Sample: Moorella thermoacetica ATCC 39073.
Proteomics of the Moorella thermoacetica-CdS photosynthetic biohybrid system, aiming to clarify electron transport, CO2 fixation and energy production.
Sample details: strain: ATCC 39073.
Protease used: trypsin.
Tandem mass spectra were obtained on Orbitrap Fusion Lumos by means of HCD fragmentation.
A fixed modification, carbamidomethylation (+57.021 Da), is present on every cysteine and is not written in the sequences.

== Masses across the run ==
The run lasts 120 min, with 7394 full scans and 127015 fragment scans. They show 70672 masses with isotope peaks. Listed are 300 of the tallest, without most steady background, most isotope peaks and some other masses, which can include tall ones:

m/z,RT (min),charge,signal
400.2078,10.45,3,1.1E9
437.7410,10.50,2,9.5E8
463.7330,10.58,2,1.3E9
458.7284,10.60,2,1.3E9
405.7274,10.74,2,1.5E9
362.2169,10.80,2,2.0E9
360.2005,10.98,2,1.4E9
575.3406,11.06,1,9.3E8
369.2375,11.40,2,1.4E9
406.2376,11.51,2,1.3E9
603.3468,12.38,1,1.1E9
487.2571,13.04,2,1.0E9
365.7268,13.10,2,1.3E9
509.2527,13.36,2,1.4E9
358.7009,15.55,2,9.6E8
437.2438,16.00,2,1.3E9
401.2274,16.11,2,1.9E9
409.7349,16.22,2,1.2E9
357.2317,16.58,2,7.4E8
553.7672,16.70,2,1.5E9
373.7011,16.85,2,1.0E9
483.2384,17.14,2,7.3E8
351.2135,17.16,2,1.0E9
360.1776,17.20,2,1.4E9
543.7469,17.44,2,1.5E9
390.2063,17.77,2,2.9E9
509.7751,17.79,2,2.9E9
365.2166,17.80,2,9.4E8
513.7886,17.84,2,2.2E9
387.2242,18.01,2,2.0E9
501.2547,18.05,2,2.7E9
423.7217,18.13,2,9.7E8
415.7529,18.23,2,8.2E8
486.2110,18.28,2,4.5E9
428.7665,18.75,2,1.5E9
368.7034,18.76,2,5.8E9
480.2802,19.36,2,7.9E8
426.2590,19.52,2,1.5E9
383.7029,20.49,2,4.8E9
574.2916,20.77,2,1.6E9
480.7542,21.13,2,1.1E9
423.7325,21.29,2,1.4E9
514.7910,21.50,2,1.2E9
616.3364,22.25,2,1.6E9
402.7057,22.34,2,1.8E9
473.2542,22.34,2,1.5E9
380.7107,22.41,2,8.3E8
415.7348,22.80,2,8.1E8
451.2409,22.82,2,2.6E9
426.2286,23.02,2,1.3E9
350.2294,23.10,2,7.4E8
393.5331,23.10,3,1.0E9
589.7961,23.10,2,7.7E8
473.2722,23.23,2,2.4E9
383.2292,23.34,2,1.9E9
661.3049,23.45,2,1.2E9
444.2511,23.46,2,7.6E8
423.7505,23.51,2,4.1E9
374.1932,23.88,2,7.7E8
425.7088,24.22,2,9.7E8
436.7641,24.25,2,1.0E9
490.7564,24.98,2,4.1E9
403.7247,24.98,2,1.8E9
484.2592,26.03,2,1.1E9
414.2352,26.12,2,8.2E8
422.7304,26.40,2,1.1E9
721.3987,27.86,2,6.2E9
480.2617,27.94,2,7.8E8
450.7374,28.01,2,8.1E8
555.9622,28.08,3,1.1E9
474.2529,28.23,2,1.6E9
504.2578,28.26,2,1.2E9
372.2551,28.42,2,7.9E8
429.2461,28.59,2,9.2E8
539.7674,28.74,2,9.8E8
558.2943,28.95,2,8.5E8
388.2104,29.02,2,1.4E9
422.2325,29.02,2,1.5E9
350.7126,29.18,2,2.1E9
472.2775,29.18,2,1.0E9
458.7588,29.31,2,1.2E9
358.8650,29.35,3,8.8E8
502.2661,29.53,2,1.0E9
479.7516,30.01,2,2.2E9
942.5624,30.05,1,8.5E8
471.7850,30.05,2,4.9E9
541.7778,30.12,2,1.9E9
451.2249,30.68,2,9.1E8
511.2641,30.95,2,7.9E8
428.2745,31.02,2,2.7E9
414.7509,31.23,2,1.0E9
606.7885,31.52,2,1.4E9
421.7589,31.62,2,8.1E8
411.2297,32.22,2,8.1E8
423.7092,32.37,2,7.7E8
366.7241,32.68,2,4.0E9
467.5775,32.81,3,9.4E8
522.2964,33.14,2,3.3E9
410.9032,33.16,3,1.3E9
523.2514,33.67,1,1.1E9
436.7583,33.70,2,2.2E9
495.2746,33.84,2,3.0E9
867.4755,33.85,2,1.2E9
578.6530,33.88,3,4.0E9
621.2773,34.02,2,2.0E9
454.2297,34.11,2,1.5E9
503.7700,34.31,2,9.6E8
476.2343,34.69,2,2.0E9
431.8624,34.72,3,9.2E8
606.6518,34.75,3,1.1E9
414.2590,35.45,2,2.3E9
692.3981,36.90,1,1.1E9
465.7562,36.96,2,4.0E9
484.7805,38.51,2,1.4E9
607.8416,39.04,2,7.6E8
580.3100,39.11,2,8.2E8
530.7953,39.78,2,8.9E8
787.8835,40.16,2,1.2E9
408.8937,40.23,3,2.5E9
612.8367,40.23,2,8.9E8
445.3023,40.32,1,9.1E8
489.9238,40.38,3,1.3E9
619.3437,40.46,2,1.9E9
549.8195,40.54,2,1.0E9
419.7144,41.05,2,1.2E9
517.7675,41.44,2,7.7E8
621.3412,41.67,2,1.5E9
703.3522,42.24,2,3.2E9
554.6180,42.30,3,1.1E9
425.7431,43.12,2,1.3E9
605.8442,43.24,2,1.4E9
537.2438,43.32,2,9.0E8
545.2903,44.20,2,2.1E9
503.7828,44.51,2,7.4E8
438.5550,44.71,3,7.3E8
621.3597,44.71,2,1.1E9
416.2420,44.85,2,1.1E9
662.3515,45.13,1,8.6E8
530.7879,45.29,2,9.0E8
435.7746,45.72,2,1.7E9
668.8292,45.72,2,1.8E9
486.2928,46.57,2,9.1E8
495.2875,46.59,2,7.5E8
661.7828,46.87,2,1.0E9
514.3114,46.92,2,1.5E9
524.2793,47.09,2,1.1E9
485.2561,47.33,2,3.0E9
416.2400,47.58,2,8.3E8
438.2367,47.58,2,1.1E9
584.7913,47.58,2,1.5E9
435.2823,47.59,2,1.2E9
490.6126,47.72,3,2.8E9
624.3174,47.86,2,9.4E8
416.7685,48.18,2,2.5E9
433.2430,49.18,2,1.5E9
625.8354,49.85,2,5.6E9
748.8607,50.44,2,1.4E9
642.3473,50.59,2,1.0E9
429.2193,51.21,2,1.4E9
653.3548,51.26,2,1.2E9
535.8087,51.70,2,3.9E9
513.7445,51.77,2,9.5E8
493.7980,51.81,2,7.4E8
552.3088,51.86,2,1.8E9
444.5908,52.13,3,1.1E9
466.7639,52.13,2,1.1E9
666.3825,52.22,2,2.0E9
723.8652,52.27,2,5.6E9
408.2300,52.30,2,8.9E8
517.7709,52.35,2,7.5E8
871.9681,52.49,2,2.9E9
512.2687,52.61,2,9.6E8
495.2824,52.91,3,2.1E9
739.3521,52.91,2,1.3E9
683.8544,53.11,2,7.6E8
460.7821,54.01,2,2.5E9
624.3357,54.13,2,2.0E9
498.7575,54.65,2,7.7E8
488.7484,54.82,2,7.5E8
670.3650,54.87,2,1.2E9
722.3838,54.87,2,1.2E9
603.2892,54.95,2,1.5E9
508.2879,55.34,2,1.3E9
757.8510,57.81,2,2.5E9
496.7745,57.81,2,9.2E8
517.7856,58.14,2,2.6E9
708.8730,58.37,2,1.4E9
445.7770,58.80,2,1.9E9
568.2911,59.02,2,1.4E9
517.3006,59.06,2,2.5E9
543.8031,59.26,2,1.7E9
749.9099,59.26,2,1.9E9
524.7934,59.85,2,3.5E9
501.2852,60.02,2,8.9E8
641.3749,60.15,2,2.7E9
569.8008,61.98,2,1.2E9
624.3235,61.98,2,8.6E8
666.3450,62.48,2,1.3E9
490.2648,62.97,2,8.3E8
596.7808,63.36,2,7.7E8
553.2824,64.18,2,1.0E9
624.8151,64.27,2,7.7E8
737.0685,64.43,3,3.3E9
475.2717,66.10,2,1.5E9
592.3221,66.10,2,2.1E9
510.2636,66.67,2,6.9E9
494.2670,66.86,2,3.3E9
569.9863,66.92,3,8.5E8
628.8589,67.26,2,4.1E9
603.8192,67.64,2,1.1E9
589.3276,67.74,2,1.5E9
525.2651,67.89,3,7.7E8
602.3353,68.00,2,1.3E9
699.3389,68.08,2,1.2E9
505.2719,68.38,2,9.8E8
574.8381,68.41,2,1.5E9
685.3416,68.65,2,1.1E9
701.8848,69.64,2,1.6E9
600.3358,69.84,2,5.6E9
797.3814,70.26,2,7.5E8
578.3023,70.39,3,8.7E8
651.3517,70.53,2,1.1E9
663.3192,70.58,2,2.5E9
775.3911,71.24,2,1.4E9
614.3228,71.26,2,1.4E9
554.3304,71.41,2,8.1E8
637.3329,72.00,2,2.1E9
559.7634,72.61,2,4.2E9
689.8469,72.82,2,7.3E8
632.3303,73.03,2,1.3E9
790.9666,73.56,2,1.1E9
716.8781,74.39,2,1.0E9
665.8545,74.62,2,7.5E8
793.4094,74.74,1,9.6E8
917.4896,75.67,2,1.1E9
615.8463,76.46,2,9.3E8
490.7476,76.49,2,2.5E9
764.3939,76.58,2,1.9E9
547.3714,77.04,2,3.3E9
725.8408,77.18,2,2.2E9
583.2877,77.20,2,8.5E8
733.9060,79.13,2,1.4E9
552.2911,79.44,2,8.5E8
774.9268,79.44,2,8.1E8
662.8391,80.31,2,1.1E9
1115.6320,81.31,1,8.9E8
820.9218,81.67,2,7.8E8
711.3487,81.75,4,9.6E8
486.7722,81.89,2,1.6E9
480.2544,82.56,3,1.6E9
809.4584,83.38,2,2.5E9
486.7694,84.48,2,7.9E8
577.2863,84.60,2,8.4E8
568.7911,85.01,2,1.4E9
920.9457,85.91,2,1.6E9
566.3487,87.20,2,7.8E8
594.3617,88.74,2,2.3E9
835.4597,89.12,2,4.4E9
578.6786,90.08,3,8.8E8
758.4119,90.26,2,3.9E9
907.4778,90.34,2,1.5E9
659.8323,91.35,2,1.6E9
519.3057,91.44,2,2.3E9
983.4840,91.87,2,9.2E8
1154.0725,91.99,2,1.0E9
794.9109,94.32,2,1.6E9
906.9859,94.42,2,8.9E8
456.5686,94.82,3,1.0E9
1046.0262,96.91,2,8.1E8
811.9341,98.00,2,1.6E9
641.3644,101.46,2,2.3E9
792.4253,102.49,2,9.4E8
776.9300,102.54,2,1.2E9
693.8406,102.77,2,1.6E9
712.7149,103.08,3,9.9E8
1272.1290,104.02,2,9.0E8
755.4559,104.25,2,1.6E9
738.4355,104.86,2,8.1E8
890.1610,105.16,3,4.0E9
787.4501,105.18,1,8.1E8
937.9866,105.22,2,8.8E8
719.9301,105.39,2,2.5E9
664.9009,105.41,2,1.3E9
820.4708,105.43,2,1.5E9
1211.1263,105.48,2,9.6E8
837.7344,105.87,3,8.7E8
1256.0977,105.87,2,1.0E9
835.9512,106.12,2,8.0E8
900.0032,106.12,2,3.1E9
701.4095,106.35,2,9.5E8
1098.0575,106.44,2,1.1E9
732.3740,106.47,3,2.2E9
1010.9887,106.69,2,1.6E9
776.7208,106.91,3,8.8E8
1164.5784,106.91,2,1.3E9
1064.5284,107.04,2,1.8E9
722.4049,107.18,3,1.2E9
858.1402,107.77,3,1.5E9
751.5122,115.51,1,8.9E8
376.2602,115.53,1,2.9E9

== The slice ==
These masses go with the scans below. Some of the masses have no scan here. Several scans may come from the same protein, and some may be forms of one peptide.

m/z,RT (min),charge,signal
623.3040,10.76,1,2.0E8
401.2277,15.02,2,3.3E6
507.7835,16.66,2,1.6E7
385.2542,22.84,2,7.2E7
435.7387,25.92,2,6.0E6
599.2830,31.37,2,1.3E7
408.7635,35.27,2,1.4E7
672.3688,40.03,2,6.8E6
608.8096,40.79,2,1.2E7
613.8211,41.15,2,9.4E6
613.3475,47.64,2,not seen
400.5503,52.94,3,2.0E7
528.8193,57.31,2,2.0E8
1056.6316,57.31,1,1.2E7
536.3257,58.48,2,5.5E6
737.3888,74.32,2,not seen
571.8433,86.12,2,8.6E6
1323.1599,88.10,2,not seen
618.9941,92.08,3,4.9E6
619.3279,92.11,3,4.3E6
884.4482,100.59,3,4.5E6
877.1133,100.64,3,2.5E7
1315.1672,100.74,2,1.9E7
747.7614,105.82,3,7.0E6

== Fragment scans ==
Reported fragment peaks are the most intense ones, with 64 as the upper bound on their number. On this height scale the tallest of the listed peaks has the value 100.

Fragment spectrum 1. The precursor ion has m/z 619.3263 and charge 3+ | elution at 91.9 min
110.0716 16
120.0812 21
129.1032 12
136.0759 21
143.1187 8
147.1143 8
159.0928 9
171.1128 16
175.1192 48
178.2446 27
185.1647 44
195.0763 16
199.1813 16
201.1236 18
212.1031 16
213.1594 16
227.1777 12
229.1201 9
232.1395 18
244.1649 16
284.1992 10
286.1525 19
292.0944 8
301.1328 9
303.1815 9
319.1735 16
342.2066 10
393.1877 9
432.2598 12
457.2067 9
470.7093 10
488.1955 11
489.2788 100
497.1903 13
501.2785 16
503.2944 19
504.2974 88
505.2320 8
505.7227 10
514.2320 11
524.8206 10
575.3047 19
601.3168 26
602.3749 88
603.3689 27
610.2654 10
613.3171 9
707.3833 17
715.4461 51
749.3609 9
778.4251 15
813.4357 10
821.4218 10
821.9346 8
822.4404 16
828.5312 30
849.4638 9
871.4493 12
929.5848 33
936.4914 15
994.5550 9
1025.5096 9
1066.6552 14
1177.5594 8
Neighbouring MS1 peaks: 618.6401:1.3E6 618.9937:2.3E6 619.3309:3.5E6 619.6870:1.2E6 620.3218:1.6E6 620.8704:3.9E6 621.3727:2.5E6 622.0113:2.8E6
Candidate: NPNNWYHTLILGLGSR as its M+1 isotope, 0.99
From: Cell shape-determining protein MreC (Moth_0538, Q2RL21)
Ion assignments: 489.2788 = y5+, 715.4461 = y7+, 175.1192 = y1+, 929.5848 = y9+, 828.5312 = y8+, 136.0759 = imm. Y, 110.0716 = imm. H, 319.1735 = y3+, 195.0763 = b2-NH3+, 212.1031 = b2+, 822.4404 = y14++, 1066.6552 = y10+, 432.2598 = y4+, 514.2320 = b8++, 813.4357 = y14-H2O++, 524.8206 = y10-H2O++, 284.1992 = internal ILG, 613.3171 = p-NH3+++, 159.0928 = imm. W

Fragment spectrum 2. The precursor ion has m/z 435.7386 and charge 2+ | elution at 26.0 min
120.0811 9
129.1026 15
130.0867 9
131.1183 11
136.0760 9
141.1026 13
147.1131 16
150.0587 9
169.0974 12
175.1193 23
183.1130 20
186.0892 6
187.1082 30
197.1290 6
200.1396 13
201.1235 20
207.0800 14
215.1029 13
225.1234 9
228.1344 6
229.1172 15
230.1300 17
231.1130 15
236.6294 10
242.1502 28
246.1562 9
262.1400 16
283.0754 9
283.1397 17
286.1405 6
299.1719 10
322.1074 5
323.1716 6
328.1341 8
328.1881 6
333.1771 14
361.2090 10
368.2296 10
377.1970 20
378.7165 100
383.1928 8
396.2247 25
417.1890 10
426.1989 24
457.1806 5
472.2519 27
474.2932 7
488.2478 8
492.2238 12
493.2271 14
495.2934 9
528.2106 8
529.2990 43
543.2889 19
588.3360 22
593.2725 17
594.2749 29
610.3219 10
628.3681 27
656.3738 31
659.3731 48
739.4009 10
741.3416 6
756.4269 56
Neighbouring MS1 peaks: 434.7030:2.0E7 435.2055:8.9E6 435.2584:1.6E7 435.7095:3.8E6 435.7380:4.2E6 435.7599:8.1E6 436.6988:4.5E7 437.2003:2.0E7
Candidate: DVLAPAER, 0.90
From: Cell shape-determining protein MreC (Moth_0538, Q2RL21)
Ion assignments: 656.3738 = y6+, 187.1082 = a2+, 472.2519 = y4+, 175.1193 = y1+, 543.2889 = y5+, 215.1029 = b2+, 236.6294 = y4++, 328.1881 = b3+
Likely interfering peptide: IPANLVDK/2 at m/z 435.26, with 147.1131 = y1+, 262.1400 = y2+, 361.2090 = y3+, 396.2247 = b4+, 474.2932 = y4+, 588.3360 = y5+, 659.3731 = y6+, 756.4269 = y7+

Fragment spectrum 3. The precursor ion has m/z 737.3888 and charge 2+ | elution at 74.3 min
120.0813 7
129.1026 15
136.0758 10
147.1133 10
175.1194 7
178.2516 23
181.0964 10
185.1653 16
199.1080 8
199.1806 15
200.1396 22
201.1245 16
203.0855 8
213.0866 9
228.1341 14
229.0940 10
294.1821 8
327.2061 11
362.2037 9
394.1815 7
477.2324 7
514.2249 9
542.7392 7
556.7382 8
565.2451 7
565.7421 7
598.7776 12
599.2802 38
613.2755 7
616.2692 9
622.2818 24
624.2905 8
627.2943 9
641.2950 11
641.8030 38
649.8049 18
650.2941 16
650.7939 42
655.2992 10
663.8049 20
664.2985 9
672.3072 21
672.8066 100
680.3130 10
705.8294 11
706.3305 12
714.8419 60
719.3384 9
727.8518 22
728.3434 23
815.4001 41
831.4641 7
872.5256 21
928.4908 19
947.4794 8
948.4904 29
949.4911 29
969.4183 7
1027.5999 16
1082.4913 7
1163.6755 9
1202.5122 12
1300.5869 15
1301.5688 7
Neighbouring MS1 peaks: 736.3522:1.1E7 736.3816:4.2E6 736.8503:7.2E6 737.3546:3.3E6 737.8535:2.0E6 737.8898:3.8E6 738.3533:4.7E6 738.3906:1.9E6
Candidate: MAEDPLTAVAIGTGK, 0.45
From: Cell shape-determining protein MreB (mreB, Q2RL22), if the peptide is right
Ion assignments: 1027.5999 = y11+, 129.1026 = y1-H2O+, 147.1133 = y1+, 362.2037 = y4+, 203.0855 = b2+

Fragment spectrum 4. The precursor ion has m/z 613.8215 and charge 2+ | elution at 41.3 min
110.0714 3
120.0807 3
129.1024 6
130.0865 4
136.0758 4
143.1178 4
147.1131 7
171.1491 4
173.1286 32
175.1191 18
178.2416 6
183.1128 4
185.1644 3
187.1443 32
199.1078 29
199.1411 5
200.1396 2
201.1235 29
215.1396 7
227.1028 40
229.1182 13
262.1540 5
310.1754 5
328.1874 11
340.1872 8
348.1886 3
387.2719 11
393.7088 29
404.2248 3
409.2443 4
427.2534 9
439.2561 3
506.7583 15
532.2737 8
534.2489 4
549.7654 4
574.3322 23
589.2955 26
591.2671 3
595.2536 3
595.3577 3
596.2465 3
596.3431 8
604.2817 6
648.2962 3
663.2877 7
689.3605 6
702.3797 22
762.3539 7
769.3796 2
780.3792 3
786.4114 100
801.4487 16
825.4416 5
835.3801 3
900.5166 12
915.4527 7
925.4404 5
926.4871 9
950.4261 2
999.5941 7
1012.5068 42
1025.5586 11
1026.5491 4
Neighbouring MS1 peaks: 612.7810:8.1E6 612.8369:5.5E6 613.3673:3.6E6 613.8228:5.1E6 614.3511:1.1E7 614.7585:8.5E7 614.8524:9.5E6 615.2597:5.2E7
Candidate: TLPEPDGLTQR, 0.99
From: Cell shape-determining protein MreC (Moth_0538, Q2RL21)
Ion assignments: 786.4114 = y7+, 1012.5068 = y9+, 187.1443 = a2+, 393.7088 = y7++, 574.3322 = y5+, 175.1191 = y1+, 506.7583 = y9++, 340.1872 = internal LPE, 915.4527 = y8+, 215.1396 = b2+, 689.3605 = y6+, 404.2248 = y3+, 769.3796 = y7-NH3+
Likely interfering peptide: EVVVVIGPSGSGK/2 at m/z 614.35, with 147.1131 = y1+, 229.1182 = b2+, 328.1874 = b3+, 348.1886 = y4+, 427.2534 = b4+, 532.2737 = y6+, 589.2955 = y7+, 702.3797 = y8+, 801.4487 = y9+, 900.5166 = y10+

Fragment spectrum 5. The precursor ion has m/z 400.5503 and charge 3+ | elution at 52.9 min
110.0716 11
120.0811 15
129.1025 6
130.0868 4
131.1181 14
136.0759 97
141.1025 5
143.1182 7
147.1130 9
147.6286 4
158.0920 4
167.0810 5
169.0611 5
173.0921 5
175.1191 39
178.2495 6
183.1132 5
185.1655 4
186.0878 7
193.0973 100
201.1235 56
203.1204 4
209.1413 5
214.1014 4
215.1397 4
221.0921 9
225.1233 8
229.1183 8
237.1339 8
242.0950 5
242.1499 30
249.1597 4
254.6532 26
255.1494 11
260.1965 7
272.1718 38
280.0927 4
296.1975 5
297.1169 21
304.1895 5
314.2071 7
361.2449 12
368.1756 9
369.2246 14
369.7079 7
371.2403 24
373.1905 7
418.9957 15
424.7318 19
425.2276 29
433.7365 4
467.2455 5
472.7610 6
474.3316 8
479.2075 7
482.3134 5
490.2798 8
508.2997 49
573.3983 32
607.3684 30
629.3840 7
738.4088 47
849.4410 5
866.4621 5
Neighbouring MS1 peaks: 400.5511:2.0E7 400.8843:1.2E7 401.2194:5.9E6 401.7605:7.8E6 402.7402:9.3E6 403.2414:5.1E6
Candidate: GYLQMVHVPR, 0.99
From: Cell shape-determining protein MreC (Moth_0538, Q2RL21)
Ion assignments: 193.0973 = a2+, 136.0759 = imm. Y, 508.2997 = y4+, 738.4088 = y6+, 175.1191 = y1+, 272.1718 = y2+, 607.3684 = y5+, 242.1499 = internal LQ, 425.2276 = y7-NH3++, 254.6532 = y4++, 371.2403 = y3+, 110.0716 = imm. H, 221.0921 = b2+, 368.1756 = internal MVH, 490.2798 = y8++, 237.1339 = internal VH, 373.1905 = internal LQM, 369.7079 = y6++, 304.1895 = y5++, 866.4621 = y7+, 849.4410 = y7-NH3+, 209.1413 = internal VH-CO, 467.2455 = internal MVHV, 433.7365 = y7++, 158.0920 = y1-NH3+

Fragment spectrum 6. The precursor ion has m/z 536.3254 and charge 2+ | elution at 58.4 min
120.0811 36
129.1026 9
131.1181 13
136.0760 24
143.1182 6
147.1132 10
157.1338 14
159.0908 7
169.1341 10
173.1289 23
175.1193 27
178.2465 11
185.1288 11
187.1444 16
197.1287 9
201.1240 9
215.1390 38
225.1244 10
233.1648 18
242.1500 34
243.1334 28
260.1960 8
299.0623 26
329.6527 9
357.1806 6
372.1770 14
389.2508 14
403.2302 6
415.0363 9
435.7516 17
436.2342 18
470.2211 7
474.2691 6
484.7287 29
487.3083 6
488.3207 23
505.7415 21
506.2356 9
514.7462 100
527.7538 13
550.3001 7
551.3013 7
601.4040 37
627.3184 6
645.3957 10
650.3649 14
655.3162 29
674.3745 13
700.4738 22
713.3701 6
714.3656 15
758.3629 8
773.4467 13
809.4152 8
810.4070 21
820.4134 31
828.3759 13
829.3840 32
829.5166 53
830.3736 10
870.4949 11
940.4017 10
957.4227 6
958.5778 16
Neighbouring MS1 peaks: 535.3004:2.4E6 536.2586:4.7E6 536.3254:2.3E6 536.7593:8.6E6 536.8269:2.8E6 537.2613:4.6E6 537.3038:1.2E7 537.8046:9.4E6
Candidate: LEEVLVITR, 0.99
From: Cell shape-determining protein MreC (Moth_0538, Q2RL21)
Ion assignments: 829.5166 = y7+, 215.1390 = a2+, 601.4040 = y5+, 243.1334 = b2+, 175.1193 = y1+, 488.3207 = y4+, 700.4738 = y6+, 372.1770 = b3+, 389.2508 = y3+, 225.1244 = b2-H2O+

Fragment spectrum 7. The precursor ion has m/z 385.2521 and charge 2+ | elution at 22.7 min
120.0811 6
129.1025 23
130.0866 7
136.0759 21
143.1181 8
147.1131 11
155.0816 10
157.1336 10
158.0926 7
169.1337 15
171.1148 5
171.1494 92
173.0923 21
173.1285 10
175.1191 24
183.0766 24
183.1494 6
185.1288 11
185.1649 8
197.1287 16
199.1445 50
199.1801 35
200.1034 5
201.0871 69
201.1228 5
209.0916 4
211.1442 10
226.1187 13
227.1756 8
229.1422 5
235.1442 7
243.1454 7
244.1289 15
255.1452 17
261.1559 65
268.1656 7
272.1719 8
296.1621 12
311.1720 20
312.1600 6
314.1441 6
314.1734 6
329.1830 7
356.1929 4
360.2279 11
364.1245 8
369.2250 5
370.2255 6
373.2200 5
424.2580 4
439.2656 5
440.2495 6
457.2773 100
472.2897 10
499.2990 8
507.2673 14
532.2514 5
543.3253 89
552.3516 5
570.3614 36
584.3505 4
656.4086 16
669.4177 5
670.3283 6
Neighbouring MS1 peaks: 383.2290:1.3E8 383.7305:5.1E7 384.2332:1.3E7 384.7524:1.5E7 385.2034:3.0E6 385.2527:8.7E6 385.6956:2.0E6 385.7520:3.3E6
Candidate: IIAVTPR, 0.98
From: Cell shape-determining protein MreC (Moth_0538, Q2RL21)
Ion assignments: 543.3253 = y5+, 199.1801 = a2+, 175.1191 = y1+, 255.1452 = y2-NH3+, 656.4086 = y6+, 472.2897 = y4+, 272.1719 = y2+, 227.1756 = b2+, 158.0926 = y1-NH3+, 373.2200 = y3+, 356.1929 = y3-NH3+

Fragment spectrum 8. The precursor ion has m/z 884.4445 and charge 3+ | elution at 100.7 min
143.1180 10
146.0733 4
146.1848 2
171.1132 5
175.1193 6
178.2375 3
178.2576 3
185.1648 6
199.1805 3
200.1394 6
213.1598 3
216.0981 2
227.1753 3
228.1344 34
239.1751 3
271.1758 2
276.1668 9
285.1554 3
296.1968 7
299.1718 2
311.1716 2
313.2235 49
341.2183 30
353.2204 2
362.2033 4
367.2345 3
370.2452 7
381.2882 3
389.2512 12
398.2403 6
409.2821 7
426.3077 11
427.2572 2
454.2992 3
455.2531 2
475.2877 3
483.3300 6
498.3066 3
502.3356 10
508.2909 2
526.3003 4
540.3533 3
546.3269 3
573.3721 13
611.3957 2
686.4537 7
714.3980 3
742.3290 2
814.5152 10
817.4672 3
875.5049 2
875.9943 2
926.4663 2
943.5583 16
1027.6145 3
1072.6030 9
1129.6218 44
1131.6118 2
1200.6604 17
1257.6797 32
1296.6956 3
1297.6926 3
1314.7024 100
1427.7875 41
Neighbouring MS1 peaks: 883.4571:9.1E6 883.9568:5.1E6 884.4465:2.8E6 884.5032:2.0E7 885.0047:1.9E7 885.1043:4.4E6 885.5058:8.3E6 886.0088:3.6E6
Candidate: LVSQETGMPVNMAEDPLTAVAIGTGK, carrying a sodium ion in place of a proton (+21.982 Da) at an undetermined site, 0.40
From: Cell shape-determining protein MreB (mreB, Q2RL22), if the peptide is right
Ion assignments: 185.1648 = a2+, 362.2033 = y4+, 1027.6145 = y11+, 213.1598 = b2+, 475.2877 = y5+, 546.3269 = y6+

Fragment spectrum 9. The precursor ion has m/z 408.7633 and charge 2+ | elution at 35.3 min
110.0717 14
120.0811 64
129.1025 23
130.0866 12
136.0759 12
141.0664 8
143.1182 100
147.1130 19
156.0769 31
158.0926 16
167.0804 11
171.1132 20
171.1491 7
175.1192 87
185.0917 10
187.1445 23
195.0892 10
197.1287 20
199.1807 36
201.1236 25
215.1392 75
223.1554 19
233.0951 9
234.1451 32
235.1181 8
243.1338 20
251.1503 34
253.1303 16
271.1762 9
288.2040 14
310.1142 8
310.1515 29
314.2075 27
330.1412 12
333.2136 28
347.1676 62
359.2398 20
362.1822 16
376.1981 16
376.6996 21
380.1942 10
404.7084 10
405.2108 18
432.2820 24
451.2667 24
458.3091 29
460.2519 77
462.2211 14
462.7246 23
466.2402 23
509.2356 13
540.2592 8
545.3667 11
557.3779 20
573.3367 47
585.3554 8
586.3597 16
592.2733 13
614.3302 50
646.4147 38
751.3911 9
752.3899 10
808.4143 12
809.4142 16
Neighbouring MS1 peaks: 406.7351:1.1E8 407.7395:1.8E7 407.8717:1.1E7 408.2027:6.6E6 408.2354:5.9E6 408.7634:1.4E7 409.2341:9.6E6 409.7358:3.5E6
Candidate: GITLVVSK, 0.99
From: Cell shape-determining protein MreC (Moth_0538, Q2RL21)
Ion assignments: 143.1182 = a2+, 646.4147 = y6+, 234.1451 = y2+, 333.2136 = y3+, 432.2820 = y4+, 129.1025 = y1-H2O+, 171.1132 = b2+, 147.1130 = y1+, 130.0866 = y1-NH3+, 545.3667 = y5+

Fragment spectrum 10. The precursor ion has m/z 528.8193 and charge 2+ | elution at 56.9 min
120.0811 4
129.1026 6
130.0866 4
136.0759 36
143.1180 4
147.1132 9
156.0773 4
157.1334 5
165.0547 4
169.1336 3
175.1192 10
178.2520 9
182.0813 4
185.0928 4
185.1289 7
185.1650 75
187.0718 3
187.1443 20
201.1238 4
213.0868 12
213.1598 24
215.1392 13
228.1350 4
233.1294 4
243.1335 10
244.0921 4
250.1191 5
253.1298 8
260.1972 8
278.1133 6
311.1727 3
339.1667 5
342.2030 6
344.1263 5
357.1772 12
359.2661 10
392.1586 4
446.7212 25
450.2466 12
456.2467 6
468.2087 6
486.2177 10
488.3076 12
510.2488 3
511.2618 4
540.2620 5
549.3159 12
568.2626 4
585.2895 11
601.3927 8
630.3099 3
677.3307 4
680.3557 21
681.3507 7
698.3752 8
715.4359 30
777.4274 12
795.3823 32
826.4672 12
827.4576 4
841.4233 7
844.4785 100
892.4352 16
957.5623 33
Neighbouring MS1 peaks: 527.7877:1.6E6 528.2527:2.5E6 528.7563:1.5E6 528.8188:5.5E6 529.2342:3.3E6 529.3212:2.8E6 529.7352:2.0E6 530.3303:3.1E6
Candidate: VLENIEVLK, 0.99
From: Cell shape-determining protein MreB (mreB, Q2RL22)
Ion assignments: 844.4785 = y7+, 185.1650 = a2+, 957.5623 = y8+, 715.4359 = y6+, 213.1598 = b2+, 680.3557 = b6-H2O+, 215.1392 = internal LE-CO, 357.1772 = internal LEN, 826.4672 = y7-H2O+, 488.3076 = y4+, 243.1335 = internal LE, 486.2177 = internal ENIE, 359.2661 = y3+, 147.1132 = y1+, 260.1972 = y2+, 698.3752 = b6+, 601.3927 = y5+, 681.3507 = b6-NH3+, 456.2467 = b4+, 129.1026 = y1-H2O+, 342.2030 = b3+, 339.1667 = internal LEN-H2O, 130.0866 = y1-NH3+, 827.4576 = y7-NH3+, 244.0921 = internal EN, 228.1350 = internal NI
Likely interfering peptide: YPDMVFQR/2 at m/z 528.25, with 175.1192 = y1+, 450.2466 = y3+, 549.3159 = y4+, 795.3823 = y6+, 892.4352 = y7+

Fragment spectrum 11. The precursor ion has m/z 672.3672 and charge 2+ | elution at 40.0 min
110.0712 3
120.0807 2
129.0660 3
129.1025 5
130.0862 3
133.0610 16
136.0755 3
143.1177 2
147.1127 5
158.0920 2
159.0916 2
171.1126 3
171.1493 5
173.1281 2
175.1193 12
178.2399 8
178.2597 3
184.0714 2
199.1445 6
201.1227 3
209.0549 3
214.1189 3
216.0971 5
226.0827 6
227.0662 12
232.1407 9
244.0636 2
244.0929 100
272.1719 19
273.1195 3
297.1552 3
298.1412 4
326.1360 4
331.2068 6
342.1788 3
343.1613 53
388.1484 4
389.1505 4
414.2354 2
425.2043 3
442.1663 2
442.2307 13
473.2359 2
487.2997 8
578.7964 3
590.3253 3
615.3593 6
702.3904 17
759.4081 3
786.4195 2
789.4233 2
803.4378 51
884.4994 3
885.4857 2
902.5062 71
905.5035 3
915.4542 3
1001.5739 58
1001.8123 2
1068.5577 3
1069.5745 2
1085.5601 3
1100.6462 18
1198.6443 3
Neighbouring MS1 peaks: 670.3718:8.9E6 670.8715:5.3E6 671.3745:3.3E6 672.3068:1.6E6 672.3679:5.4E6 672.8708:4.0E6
Candidate: DQVVVTSQGVVGR, 0.99
From: Cell shape-determining protein MreC (Moth_0538, Q2RL21)
Ion assignments: 244.0929 = b2+, 902.5062 = y9+, 1001.5739 = y10+, 343.1613 = b3+, 803.4378 = y8+, 1100.6462 = y11+, 702.3904 = y7+, 442.2307 = b4+, 175.1193 = y1+, 227.0662 = b2-NH3+, 232.1407 = y2+, 487.2997 = y5+, 331.2068 = y3+, 226.0827 = b2-H2O+, 615.3593 = y6+, 199.1445 = internal VV, 216.0971 = a2+, 171.1493 = internal VV-CO, 326.1360 = b3-NH3+, 201.1227 = internal VT, 884.4994 = y9-H2O+, 273.1195 = internal SQG, 425.2043 = b4-NH3+, 885.4857 = y9-NH3+, 158.0920 = y1-NH3+, 414.2354 = a4+, 173.1281 = internal VT-CO

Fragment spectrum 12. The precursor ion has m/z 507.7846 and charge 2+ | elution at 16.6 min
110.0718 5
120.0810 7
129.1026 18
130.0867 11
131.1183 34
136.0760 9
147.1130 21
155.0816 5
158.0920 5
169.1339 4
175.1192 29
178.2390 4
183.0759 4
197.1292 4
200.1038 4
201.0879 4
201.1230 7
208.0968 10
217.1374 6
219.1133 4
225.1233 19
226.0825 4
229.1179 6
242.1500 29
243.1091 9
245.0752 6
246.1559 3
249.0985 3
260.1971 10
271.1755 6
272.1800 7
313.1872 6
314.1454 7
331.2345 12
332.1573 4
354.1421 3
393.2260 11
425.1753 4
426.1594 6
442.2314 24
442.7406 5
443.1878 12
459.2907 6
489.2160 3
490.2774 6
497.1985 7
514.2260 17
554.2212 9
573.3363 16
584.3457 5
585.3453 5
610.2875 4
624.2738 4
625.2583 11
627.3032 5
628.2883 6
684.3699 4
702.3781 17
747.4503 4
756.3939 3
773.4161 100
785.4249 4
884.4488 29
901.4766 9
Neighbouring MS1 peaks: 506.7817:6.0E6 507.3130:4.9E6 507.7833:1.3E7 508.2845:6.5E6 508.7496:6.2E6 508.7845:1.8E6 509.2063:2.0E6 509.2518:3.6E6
Candidate: LQAENQALK, 0.99
From: Cell shape-determining protein MreC (Moth_0538, Q2RL21)
Ion assignments: 773.4161 = y7+, 242.1500 = b2+, 884.4488 = y8-NH3+, 442.2314 = b4+, 147.1130 = y1+, 225.1233 = b2-NH3+, 129.1026 = y1-H2O+, 702.3781 = y6+, 573.3363 = y5+, 331.2345 = y3+, 443.1878 = internal QAEN, 130.0867 = y1-NH3+, 260.1971 = y2+, 901.4766 = y8+, 243.1091 = internal NQ, 314.1454 = internal NQA, 313.1872 = b3+, 459.2907 = y4+, 684.3699 = y6-H2O+, 183.0759 = internal AE-H2O, 201.0879 = internal AE, 200.1038 = internal QA, 756.3939 = y7-NH3+

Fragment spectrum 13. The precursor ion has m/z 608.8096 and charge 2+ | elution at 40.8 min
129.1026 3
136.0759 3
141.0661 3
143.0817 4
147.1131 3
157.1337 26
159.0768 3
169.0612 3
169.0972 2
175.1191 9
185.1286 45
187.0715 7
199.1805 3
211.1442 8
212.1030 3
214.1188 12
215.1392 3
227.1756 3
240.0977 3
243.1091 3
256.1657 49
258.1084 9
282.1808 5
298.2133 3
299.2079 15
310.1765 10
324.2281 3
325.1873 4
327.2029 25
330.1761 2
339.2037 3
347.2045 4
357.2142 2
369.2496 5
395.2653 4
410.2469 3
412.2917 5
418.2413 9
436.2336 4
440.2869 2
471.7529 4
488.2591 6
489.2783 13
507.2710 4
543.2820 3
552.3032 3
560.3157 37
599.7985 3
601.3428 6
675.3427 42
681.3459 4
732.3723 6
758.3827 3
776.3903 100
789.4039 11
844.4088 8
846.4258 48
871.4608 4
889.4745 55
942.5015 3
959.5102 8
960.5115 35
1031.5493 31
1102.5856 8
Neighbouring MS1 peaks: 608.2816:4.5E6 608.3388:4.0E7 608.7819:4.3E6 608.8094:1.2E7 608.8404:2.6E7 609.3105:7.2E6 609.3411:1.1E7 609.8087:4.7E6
Candidate: EGAIGGMIQANR, 0.99
From: Cell shape-determining protein MreC (Moth_0538, Q2RL21)
Ion assignments: 846.4258 = y8+, 789.4039 = y7+, 258.1084 = b3+, 175.1191 = y1+, 959.5102 = y9+, 187.0715 = b2+, 601.3428 = y5+, 488.2591 = y4+, 240.0977 = b3-H2O+, 169.0612 = b2-H2O+, 599.7985 = p-H2O++, 159.0768 = a2+
Likely interfering peptide: LAAALTDAAATAR/2 at m/z 608.34, with 185.1286 = b2+, 256.1657 = b3+, 327.2029 = b4+, 347.2045 = y3+, 418.2413 = y4+, 440.2869 = b5+, 489.2783 = y5+, 560.3157 = y6+, 675.3427 = y7+, 776.3903 = y8+, 889.4745 = y9+, 960.5115 = y10+, 1031.5493 = y11+, 1102.5856 = y12+

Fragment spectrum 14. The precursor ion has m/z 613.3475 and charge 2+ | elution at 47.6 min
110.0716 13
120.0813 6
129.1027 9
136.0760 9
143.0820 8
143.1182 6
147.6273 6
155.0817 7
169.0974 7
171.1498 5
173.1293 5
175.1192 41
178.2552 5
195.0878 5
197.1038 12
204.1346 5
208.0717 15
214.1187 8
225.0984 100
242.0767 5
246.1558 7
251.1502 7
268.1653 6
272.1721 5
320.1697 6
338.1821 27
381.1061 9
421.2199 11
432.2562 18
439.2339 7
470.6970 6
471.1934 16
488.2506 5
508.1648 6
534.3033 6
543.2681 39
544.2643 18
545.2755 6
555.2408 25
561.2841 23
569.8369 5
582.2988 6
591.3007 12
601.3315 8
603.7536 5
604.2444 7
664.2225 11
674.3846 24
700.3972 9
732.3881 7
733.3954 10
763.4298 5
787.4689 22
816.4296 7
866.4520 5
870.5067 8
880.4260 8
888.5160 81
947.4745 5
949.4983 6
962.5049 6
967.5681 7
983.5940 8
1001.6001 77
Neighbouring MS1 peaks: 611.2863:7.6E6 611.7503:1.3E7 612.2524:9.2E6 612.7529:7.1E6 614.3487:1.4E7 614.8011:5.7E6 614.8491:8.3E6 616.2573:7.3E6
Candidate: SHLTILEGSLR, 0.99
From: Cell shape-determining protein MreC (Moth_0538, Q2RL21)
Ion assignments: 225.0984 = b2+, 888.5160 = y8+, 1001.6001 = y9+, 175.1192 = y1+, 338.1821 = b3+, 674.3846 = y6+, 787.4689 = y7+, 432.2562 = y4+, 110.0716 = imm. H, 197.1038 = a2+, 421.2199 = b4-H2O+, 870.5067 = y8-H2O+, 983.5940 = y9-H2O+, 439.2339 = b4+, 251.1502 = internal HL, 534.3033 = b5-H2O+, 320.1697 = b3-H2O+, 569.8369 = y10++

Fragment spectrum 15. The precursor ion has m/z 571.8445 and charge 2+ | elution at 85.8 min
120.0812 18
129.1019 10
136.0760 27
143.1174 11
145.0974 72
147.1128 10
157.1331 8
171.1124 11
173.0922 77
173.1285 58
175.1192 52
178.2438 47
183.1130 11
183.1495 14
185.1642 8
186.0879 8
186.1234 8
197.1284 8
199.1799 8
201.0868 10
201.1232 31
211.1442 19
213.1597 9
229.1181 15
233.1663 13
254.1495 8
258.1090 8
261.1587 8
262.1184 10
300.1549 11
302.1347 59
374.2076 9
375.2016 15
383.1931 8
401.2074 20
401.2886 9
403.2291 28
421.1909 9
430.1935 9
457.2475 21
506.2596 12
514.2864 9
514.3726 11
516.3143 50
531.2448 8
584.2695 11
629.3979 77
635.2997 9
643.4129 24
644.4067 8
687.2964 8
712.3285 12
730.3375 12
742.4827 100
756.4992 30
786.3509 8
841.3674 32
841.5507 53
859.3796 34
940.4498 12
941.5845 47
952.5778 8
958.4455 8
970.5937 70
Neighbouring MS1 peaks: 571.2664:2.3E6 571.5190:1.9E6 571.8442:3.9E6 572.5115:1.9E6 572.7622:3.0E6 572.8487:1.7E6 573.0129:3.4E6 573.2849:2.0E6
Candidate: TAEVLLILDR, 0.99
From: Cell shape-determining protein MreC (Moth_0538, Q2RL21)
Ion assignments: 742.4827 = y6+, 629.3979 = y5+, 173.0922 = b2+, 145.0974 = a2+, 970.5937 = y8+, 302.1347 = b3+, 841.5507 = y7+, 175.1192 = y1+, 516.3143 = y4+, 201.1232 = internal EV-CO, 403.2291 = y3+, 401.2074 = b4+, 229.1181 = internal EV, 300.1549 = internal AEV, 201.0868 = internal AE, 213.1597 = internal VL, 514.2864 = b5+, 383.1931 = b4-H2O+, 185.1642 = internal VL-CO, 952.5778 = y8-H2O+

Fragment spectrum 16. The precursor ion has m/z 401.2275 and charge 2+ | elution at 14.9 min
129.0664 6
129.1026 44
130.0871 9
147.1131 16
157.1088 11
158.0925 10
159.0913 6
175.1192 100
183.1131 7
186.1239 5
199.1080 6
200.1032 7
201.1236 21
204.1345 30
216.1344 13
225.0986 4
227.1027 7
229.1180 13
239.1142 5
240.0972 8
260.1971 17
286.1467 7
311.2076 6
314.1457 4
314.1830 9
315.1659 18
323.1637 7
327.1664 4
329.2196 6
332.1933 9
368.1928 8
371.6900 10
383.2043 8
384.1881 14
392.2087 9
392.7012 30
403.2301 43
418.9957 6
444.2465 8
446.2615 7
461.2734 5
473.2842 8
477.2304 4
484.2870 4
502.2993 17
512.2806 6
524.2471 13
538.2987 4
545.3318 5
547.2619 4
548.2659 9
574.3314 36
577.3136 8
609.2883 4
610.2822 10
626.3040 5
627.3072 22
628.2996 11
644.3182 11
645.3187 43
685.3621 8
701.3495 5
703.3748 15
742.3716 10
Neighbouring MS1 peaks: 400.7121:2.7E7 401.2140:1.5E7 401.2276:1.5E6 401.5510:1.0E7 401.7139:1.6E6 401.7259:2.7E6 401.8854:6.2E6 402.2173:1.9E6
Candidate: QQVADLK, 0.90
From: Cell shape-determining protein MreC (Moth_0538, Q2RL21)
Ion assignments: 129.1026 = y1-H2O+, 260.1971 = y2+, 147.1131 = y1+, 524.2471 = b5-H2O+, 130.0871 = y1-NH3+, 240.0972 = b2-NH3+, 446.2615 = y4+, 239.1142 = b2-H2O+, 545.3318 = y5+

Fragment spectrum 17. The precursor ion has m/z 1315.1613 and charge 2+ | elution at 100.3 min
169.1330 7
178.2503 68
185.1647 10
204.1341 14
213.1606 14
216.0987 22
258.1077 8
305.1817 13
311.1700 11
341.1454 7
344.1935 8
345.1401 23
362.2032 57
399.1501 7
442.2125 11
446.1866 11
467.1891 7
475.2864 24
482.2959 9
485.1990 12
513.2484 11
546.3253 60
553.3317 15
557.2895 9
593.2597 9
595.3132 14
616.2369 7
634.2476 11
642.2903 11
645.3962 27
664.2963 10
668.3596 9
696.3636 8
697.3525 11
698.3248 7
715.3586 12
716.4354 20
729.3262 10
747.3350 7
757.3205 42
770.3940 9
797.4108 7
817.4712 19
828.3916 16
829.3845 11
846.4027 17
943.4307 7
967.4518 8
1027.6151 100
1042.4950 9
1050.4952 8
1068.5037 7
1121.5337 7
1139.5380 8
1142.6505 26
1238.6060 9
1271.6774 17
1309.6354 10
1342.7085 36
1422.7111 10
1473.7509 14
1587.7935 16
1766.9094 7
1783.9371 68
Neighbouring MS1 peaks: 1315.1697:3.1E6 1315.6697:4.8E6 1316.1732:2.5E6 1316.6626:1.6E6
Candidate: LVSQETGMPVNMAEDPLTAVAIGTGK, 0.99
From: Cell shape-determining protein MreB (mreB, Q2RL22)
Ion assignments: 1027.6151 = y11+, 1783.9371 = y18+, 546.3253 = y6+, 362.2032 = y4+, 1342.7085 = y14+, 645.3962 = y7+, 1142.6505 = y12+, 475.2864 = y5+, 345.1401 = internal SQE, 216.0987 = internal SQ, 716.4354 = y8+, 817.4712 = y9+, 1271.6774 = y13+, 846.4027 = b8+, 1587.7935 = y16+, 828.3916 = b8-H2O+, 553.3317 = internal PLTAVA, 204.1341 = y2+, 213.1606 = b2+, 1473.7509 = y15+, 305.1817 = y3+, 715.3586 = b7+, 513.2484 = internal PVNMA, 829.3845 = b8-NH3+, 446.1866 = internal SQET, 442.2125 = internal MPVN, 697.3525 = b7-H2O+, 311.1700 = internal PVN, 642.2903 = internal PVNMAE, 185.1647 = a2+, 482.2959 = internal PLTAV, 557.2895 = b5+, 1139.5380 = b11-NH3+, 344.1935 = y4-H2O+, 258.1077 = internal QE, 698.3248 = b7-NH3+, 1766.9094 = y18-NH3+

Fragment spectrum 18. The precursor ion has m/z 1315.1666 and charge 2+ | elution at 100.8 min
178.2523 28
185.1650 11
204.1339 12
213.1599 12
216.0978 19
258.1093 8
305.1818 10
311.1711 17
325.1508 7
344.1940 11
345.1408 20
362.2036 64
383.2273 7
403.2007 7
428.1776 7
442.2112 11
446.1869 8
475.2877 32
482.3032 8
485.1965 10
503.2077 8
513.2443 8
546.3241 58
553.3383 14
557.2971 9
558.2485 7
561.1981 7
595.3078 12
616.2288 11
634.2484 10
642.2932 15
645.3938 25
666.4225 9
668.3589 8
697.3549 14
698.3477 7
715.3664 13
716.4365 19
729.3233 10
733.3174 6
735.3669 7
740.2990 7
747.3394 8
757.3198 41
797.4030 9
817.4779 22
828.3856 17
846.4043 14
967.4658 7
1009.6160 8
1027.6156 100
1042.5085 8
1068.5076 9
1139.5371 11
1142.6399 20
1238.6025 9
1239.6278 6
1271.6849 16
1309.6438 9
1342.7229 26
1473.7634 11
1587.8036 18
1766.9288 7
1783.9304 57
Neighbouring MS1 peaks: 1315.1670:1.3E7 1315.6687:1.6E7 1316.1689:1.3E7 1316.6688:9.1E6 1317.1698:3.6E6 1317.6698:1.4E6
The same precursor as scan 17. The peaks in common include that scan's y9+, y11+, y12+, y13+, y14+, y15+, y16+ and y18+.
Candidate: LVSQETGMPVNMAEDPLTAVAIGTGK, 0.99
From: Cell shape-determining protein MreB (mreB, Q2RL22)
Ion assignments: 1027.6156 = y11+, 362.2036 = y4+, 546.3241 = y6+, 1783.9304 = y18+, 475.2877 = y5+, 1342.7229 = y14+, 645.3938 = y7+, 817.4779 = y9+, 345.1408 = internal SQE, 1142.6399 = y12+, 216.0978 = internal SQ, 716.4365 = y8+, 1587.8036 = y16+, 311.1711 = internal PVN, 828.3856 = b8-H2O+, 1271.6849 = y13+, 642.2932 = internal PVNMAE, 553.3383 = internal PLTAVA, 846.4043 = b8+, 697.3549 = b7-H2O+, 715.3664 = b7+, 213.1599 = b2+, 204.1339 = y2+, 1139.5371 = b11-NH3+, 442.2112 = internal MPVN, 1473.7634 = y15+, 185.1650 = a2+, 344.1940 = y4-H2O+, 305.1818 = y3+, 557.2971 = b5+, 258.1093 = internal QE, 446.1869 = internal SQET, 383.2273 = internal PLTA

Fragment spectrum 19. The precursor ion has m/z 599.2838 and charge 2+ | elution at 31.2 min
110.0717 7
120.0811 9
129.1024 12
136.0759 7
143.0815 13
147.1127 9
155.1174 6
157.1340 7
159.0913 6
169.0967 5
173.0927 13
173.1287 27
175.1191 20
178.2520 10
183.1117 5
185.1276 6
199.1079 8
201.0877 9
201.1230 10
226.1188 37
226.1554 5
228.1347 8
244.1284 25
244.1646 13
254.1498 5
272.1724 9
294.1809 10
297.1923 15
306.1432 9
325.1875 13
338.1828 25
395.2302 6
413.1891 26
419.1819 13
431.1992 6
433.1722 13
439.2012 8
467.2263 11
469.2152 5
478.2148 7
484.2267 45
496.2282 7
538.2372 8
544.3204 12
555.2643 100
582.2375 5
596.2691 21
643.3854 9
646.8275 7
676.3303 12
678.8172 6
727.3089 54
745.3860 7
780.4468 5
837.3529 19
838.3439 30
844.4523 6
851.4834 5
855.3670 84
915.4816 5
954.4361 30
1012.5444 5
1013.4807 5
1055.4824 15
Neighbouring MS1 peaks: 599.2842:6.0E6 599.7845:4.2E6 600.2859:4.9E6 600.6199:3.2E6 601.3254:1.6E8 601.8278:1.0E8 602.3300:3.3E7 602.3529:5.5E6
Candidate: AATVQMEEYR, 0.99
From: Cell shape-determining protein MreC (Moth_0538, Q2RL21)
Ion assignments: 855.3670 = y6+, 727.3089 = y5+, 226.1188 = b3-H2O+, 954.4361 = y7+, 838.3439 = y6-NH3+, 173.1287 = internal TV-CO, 244.1284 = b3+, 338.1828 = y2+, 596.2691 = y4+, 175.1191 = y1+, 837.3529 = y6-H2O+, 1055.4824 = y8+, 419.1819 = y6-H2O++, 143.0815 = b2+, 173.0927 = internal AT, 325.1875 = b4-H2O+, 467.2263 = y3+, 201.1230 = internal TV, 228.1347 = internal VQ, 136.0759 = imm. Y, 183.1117 = internal TV-H2O

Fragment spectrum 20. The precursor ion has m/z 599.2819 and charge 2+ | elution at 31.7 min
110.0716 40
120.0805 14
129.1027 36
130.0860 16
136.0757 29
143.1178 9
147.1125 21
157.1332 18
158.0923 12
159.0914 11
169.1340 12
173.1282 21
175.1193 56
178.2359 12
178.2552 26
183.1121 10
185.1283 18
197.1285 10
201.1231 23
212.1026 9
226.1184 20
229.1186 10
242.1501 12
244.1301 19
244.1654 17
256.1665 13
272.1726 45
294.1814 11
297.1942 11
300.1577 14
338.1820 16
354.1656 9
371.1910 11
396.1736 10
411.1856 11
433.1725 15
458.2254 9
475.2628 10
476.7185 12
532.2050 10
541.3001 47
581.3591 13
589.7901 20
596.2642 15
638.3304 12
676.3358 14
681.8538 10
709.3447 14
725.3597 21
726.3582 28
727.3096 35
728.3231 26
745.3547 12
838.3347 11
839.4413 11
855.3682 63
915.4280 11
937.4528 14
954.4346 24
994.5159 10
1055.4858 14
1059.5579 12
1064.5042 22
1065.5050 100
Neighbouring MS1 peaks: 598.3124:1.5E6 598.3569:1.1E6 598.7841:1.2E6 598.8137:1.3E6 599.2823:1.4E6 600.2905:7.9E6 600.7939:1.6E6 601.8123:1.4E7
Same precursor as scan 19. Shared peaks include that scan's b3+, y1+, y2+, y4+, y5+, y6+, y7+ and y8+.
Candidate: AATVQMEEYR, 0.99
From: Cell shape-determining protein MreC (Moth_0538, Q2RL21)
Ion assignments: 855.3682 = y6+, 175.1193 = y1+, 727.3096 = y5+, 136.0757 = imm. Y, 954.4346 = y7+, 226.1184 = b3-H2O+, 244.1301 = b3+, 338.1820 = y2+, 596.2642 = y4+, 1055.4858 = y8+, 158.0923 = y1-NH3+, 838.3347 = y6-NH3+

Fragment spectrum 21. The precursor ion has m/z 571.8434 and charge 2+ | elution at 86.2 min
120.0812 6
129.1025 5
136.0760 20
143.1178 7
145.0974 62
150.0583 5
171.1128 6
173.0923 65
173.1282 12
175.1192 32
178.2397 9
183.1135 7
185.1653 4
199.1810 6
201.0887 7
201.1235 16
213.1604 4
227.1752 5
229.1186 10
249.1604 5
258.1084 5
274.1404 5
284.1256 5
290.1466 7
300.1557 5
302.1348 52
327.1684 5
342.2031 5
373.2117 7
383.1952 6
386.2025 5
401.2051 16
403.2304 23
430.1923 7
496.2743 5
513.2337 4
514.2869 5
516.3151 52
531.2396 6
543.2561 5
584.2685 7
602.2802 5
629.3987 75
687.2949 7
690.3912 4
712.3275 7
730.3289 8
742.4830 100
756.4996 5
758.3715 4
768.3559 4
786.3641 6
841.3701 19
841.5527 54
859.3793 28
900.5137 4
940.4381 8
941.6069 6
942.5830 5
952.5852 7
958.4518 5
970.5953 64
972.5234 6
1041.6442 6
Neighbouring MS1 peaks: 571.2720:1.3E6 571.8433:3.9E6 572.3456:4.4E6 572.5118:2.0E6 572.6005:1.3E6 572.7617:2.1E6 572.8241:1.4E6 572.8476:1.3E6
Same precursor as scan 15 and at about the same time. Shared peaks include that scan's b5+, y1+, y3+, y4+, y5+, y6+, y7+ and y8+.
Candidate: TAEVLLILDR, 0.99
From: Cell shape-determining protein MreC (Moth_0538, Q2RL21)
Ion assignments: 742.4830 = y6+, 629.3987 = y5+, 173.0923 = b2+, 970.5953 = y8+, 145.0974 = a2+, 841.5527 = y7+, 516.3151 = y4+, 302.1348 = b3+, 175.1192 = y1+, 403.2304 = y3+, 401.2051 = b4+, 201.1235 = internal EV-CO, 229.1186 = internal EV, 290.1466 = y2+, 952.5852 = y8-H2O+, 201.0887 = internal AE, 373.2117 = a4+, 199.1810 = internal LL-CO, 383.1952 = b4-H2O+, 300.1557 = internal AEV, 274.1404 = a3+, 227.1752 = internal LL, 496.2743 = b5-H2O+, 514.2869 = b5+, 386.2025 = y3-NH3+, 284.1256 = b3-H2O+, 342.2031 = internal EVL, 185.1653 = internal VL-CO, 213.1604 = internal VL

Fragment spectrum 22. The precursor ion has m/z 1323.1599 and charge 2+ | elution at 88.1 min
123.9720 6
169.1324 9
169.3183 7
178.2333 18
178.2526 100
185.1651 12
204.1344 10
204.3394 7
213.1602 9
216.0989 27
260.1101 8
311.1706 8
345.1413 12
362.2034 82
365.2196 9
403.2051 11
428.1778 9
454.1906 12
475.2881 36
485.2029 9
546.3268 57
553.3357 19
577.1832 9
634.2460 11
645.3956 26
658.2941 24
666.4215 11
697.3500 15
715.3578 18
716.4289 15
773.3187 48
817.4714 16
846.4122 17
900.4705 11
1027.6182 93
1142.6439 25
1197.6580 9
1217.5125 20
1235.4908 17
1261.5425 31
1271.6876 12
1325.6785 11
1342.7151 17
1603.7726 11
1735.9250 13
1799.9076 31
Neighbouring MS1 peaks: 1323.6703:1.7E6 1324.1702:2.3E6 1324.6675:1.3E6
Compared with scan 18, this peptide measures about 15.99 Da heavier. Recurring here: that scan's y6+, y7+, y8+, y9+, y11+, y12+, y13+ and y14+. Moved by the same mass: scan 18's y16+ to 1603.7726, y18+ to 1799.9076.
Candidate: LVSQETGMPVNM(ox)AEDPLTAVAIGTGK, 0.99
From: Cell shape-determining protein MreB (mreB, Q2RL22)
Ion assignments: 1027.6182 = y11+, 362.2034 = y4+, 546.3268 = y6+, 475.2881 = y5+, 1799.9076 = y18+, 216.0989 = internal SQ, 645.3956 = y7+, 1142.6439 = y12+, 553.3357 = internal PLTAVA, 715.3578 = b7+, 846.4122 = b8+, 1342.7151 = y14+, 817.4714 = y9+, 716.4289 = y8+, 697.3500 = b7-H2O+, 1735.9250 = y18-CH4SO+, 1271.6876 = y13+, 345.1413 = internal SQE, 185.1651 = a2+, 1603.7726 = y16+, 900.4705 = y18++, 1325.6785 = y14-NH3+, 204.1344 = y2+, 213.1602 = b2+, 311.1706 = internal PVN

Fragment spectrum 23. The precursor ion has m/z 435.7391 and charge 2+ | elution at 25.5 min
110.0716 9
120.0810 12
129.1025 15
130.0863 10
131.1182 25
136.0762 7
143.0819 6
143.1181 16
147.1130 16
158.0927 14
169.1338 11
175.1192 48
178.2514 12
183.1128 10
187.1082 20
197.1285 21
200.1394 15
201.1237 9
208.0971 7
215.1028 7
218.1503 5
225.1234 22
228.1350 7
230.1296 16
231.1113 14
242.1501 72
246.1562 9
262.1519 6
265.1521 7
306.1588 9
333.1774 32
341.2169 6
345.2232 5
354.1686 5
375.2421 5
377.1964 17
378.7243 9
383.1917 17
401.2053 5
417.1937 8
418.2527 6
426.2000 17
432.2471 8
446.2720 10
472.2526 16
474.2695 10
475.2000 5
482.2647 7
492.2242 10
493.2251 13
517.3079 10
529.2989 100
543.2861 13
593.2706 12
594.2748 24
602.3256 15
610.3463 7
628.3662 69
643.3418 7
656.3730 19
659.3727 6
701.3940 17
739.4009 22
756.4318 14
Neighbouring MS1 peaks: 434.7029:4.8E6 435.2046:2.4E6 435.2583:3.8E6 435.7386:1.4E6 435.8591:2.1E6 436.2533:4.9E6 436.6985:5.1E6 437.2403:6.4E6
The same precursor as scan 2 and at about the same time. Recurring here: that scan's b2+, y1+, y4+, y5+ and y6+.
Candidate: DVLAPAER, 0.90
From: Cell shape-determining protein MreC (Moth_0538, Q2RL21)
Ion assignments: 175.1192 = y1+, 187.1082 = a2+, 656.3730 = y6+, 472.2526 = y4+, 158.0927 = y1-NH3+, 543.2861 = y5+, 215.1028 = b2+
Likely interfering peptide: LQVPVGEK/2 at m/z 435.26, with 147.1130 = y1+, 242.1501 = b2+, 333.1774 = y3+, 341.2169 = b3+, 432.2471 = y4+, 529.2989 = y5+, 628.3662 = y6+

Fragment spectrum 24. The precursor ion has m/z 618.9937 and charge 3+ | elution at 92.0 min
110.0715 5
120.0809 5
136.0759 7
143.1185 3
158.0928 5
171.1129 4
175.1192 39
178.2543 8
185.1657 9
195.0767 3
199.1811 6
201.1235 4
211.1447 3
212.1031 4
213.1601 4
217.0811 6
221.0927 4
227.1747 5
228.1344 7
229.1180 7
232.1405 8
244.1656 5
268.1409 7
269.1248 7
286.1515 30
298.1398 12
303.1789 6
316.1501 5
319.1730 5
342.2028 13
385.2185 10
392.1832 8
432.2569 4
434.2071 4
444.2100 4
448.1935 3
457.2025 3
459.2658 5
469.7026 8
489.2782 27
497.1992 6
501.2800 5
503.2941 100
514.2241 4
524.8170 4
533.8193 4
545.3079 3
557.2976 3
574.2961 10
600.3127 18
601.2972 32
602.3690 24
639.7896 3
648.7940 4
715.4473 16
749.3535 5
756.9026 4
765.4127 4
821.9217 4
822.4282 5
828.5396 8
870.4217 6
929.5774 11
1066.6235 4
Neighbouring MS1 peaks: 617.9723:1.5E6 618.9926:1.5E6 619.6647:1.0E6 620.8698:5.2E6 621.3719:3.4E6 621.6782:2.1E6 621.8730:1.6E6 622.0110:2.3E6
Candidate: NPNNWYHTLILGLGSR, 0.99
From: Cell shape-determining protein MreC (Moth_0538, Q2RL21)
Ion assignments: 175.1192 = y1+, 489.2782 = y5+, 602.3690 = y6+, 715.4473 = y7+, 929.5774 = y9+, 828.5396 = y8+, 228.1344 = internal GLG, 136.0759 = imm. Y, 110.0715 = imm. H, 319.1730 = y3+, 158.0928 = y1-NH3+, 822.4282 = y14++, 212.1031 = b2+, 756.9026 = y13-NH3++, 432.2569 = y4+, 533.8193 = y10++, 524.8170 = y10-H2O++, 514.2241 = b8++, 765.4127 = y13++, 195.0767 = b2-NH3+

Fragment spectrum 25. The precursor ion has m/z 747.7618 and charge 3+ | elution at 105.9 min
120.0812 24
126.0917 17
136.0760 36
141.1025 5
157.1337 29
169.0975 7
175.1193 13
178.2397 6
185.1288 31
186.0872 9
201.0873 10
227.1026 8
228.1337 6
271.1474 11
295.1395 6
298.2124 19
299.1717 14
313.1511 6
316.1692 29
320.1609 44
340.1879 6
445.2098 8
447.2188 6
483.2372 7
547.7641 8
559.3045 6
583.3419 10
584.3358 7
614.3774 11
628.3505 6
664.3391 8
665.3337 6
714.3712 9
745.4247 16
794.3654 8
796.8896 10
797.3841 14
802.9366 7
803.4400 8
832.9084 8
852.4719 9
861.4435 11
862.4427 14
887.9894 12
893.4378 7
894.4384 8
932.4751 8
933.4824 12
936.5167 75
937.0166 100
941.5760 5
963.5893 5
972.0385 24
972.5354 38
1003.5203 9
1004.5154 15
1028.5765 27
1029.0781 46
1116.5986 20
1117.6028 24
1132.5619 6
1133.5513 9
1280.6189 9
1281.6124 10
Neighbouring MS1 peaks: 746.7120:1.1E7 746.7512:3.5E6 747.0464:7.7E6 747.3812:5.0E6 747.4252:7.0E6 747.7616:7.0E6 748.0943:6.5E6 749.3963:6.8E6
Candidate: AIIAPAVDFDRLEEVLVITR as its M+1 isotope, 0.90
From: Cell shape-determining protein MreC (Moth_0538, Q2RL21)
Ion assignments: 937.0166 = y16++ isotope, 936.5167 = y16++, 1029.0781 = y18++ isotope, 972.5354 = y17++ isotope, 185.1288 = b2+, 157.1337 = a2+, 1028.5765 = y18++, 120.0812 = imm. F, 972.0385 = y17++, 298.2124 = b3+, 745.4247 = y12++, 175.1193 = y1+, 887.9894 = y15++, 614.3774 = y10++, 852.4719 = y14++, 803.4400 = y13++ isotope, 802.9366 = y13++

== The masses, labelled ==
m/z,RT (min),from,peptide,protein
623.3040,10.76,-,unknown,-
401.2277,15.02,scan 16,QQVADLK,Cell shape-determining protein MreC (Q2RL21)
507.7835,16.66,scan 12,LQAENQALK,Cell shape-determining protein MreC (Q2RL21)
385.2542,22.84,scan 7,IIAVTPR,Cell shape-determining protein MreC (Q2RL21)
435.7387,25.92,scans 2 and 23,DVLAPAER,Cell shape-determining protein MreC (Q2RL21)
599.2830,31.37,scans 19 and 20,AATVQMEEYR,Cell shape-determining protein MreC (Q2RL21)
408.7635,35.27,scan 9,GITLVVSK,Cell shape-determining protein MreC (Q2RL21)
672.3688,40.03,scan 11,DQVVVTSQGVVGR,Cell shape-determining protein MreC (Q2RL21)
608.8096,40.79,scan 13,EGAIGGMIQANR,Cell shape-determining protein MreC (Q2RL21)
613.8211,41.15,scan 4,TLPEPDGLTQR,Cell shape-determining protein MreC (Q2RL21)
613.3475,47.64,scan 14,SHLTILEGSLR,Cell shape-determining protein MreC (Q2RL21)
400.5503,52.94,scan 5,GYLQMVHVPR,Cell shape-determining protein MreC (Q2RL21)
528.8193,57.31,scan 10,VLENIEVLK,mreB
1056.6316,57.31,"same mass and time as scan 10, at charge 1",VLENIEVLK,mreB
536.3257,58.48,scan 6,LEEVLVITR,Cell shape-determining protein MreC (Q2RL21)
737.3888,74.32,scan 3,MAEDPLTAVAIGTGK (only a guess),"mreB, if the peptide is right"
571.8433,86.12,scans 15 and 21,TAEVLLILDR,Cell shape-determining protein MreC (Q2RL21)
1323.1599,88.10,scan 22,LVSQETGMPVNM(ox)AEDPLTAVAIGTGK,mreB
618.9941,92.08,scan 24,NPNNWYHTLILGLGSR,Cell shape-determining protein MreC (Q2RL21)
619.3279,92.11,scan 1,NPNNWYHTLILGLGSR as its M+1 isotope,Cell shape-determining protein MreC (Q2RL21)
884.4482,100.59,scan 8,"LVSQETGMPVNMAEDPLTAVAIGTGK and a sodium ion in place of a proton (+21.982 Da), position not fixed by the fragments (only a guess)","mreB, if the peptide is right"
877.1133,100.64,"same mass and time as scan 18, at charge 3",LVSQETGMPVNMAEDPLTAVAIGTGK,mreB
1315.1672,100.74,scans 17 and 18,LVSQETGMPVNMAEDPLTAVAIGTGK,mreB
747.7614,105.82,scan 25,AIIAPAVDFDRLEEVLVITR as its M+1 isotope,Cell shape-determining protein MreC (Q2RL21)

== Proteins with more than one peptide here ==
- Scans 1, 2, 4, 5, 6, 7, 9, 11, 12, 13, 14, 15, 16, 19, 20, 21, 23, 24 and 25: 15 peptides of Cell shape-determining protein MreC (Moth_0538, Q2RL21). These scans cover residues 33-59, 73-98, 129-144, 150-191, 204-213 and 244-274 of its 304 residues.
- Scans 10, 17, 18 and 22: 2 peptides of Cell shape-determining protein MreB (mreB, Q2RL22). These scans cover residues 302-336 of its 346 residues. Scans 3 and 8 may belong here too.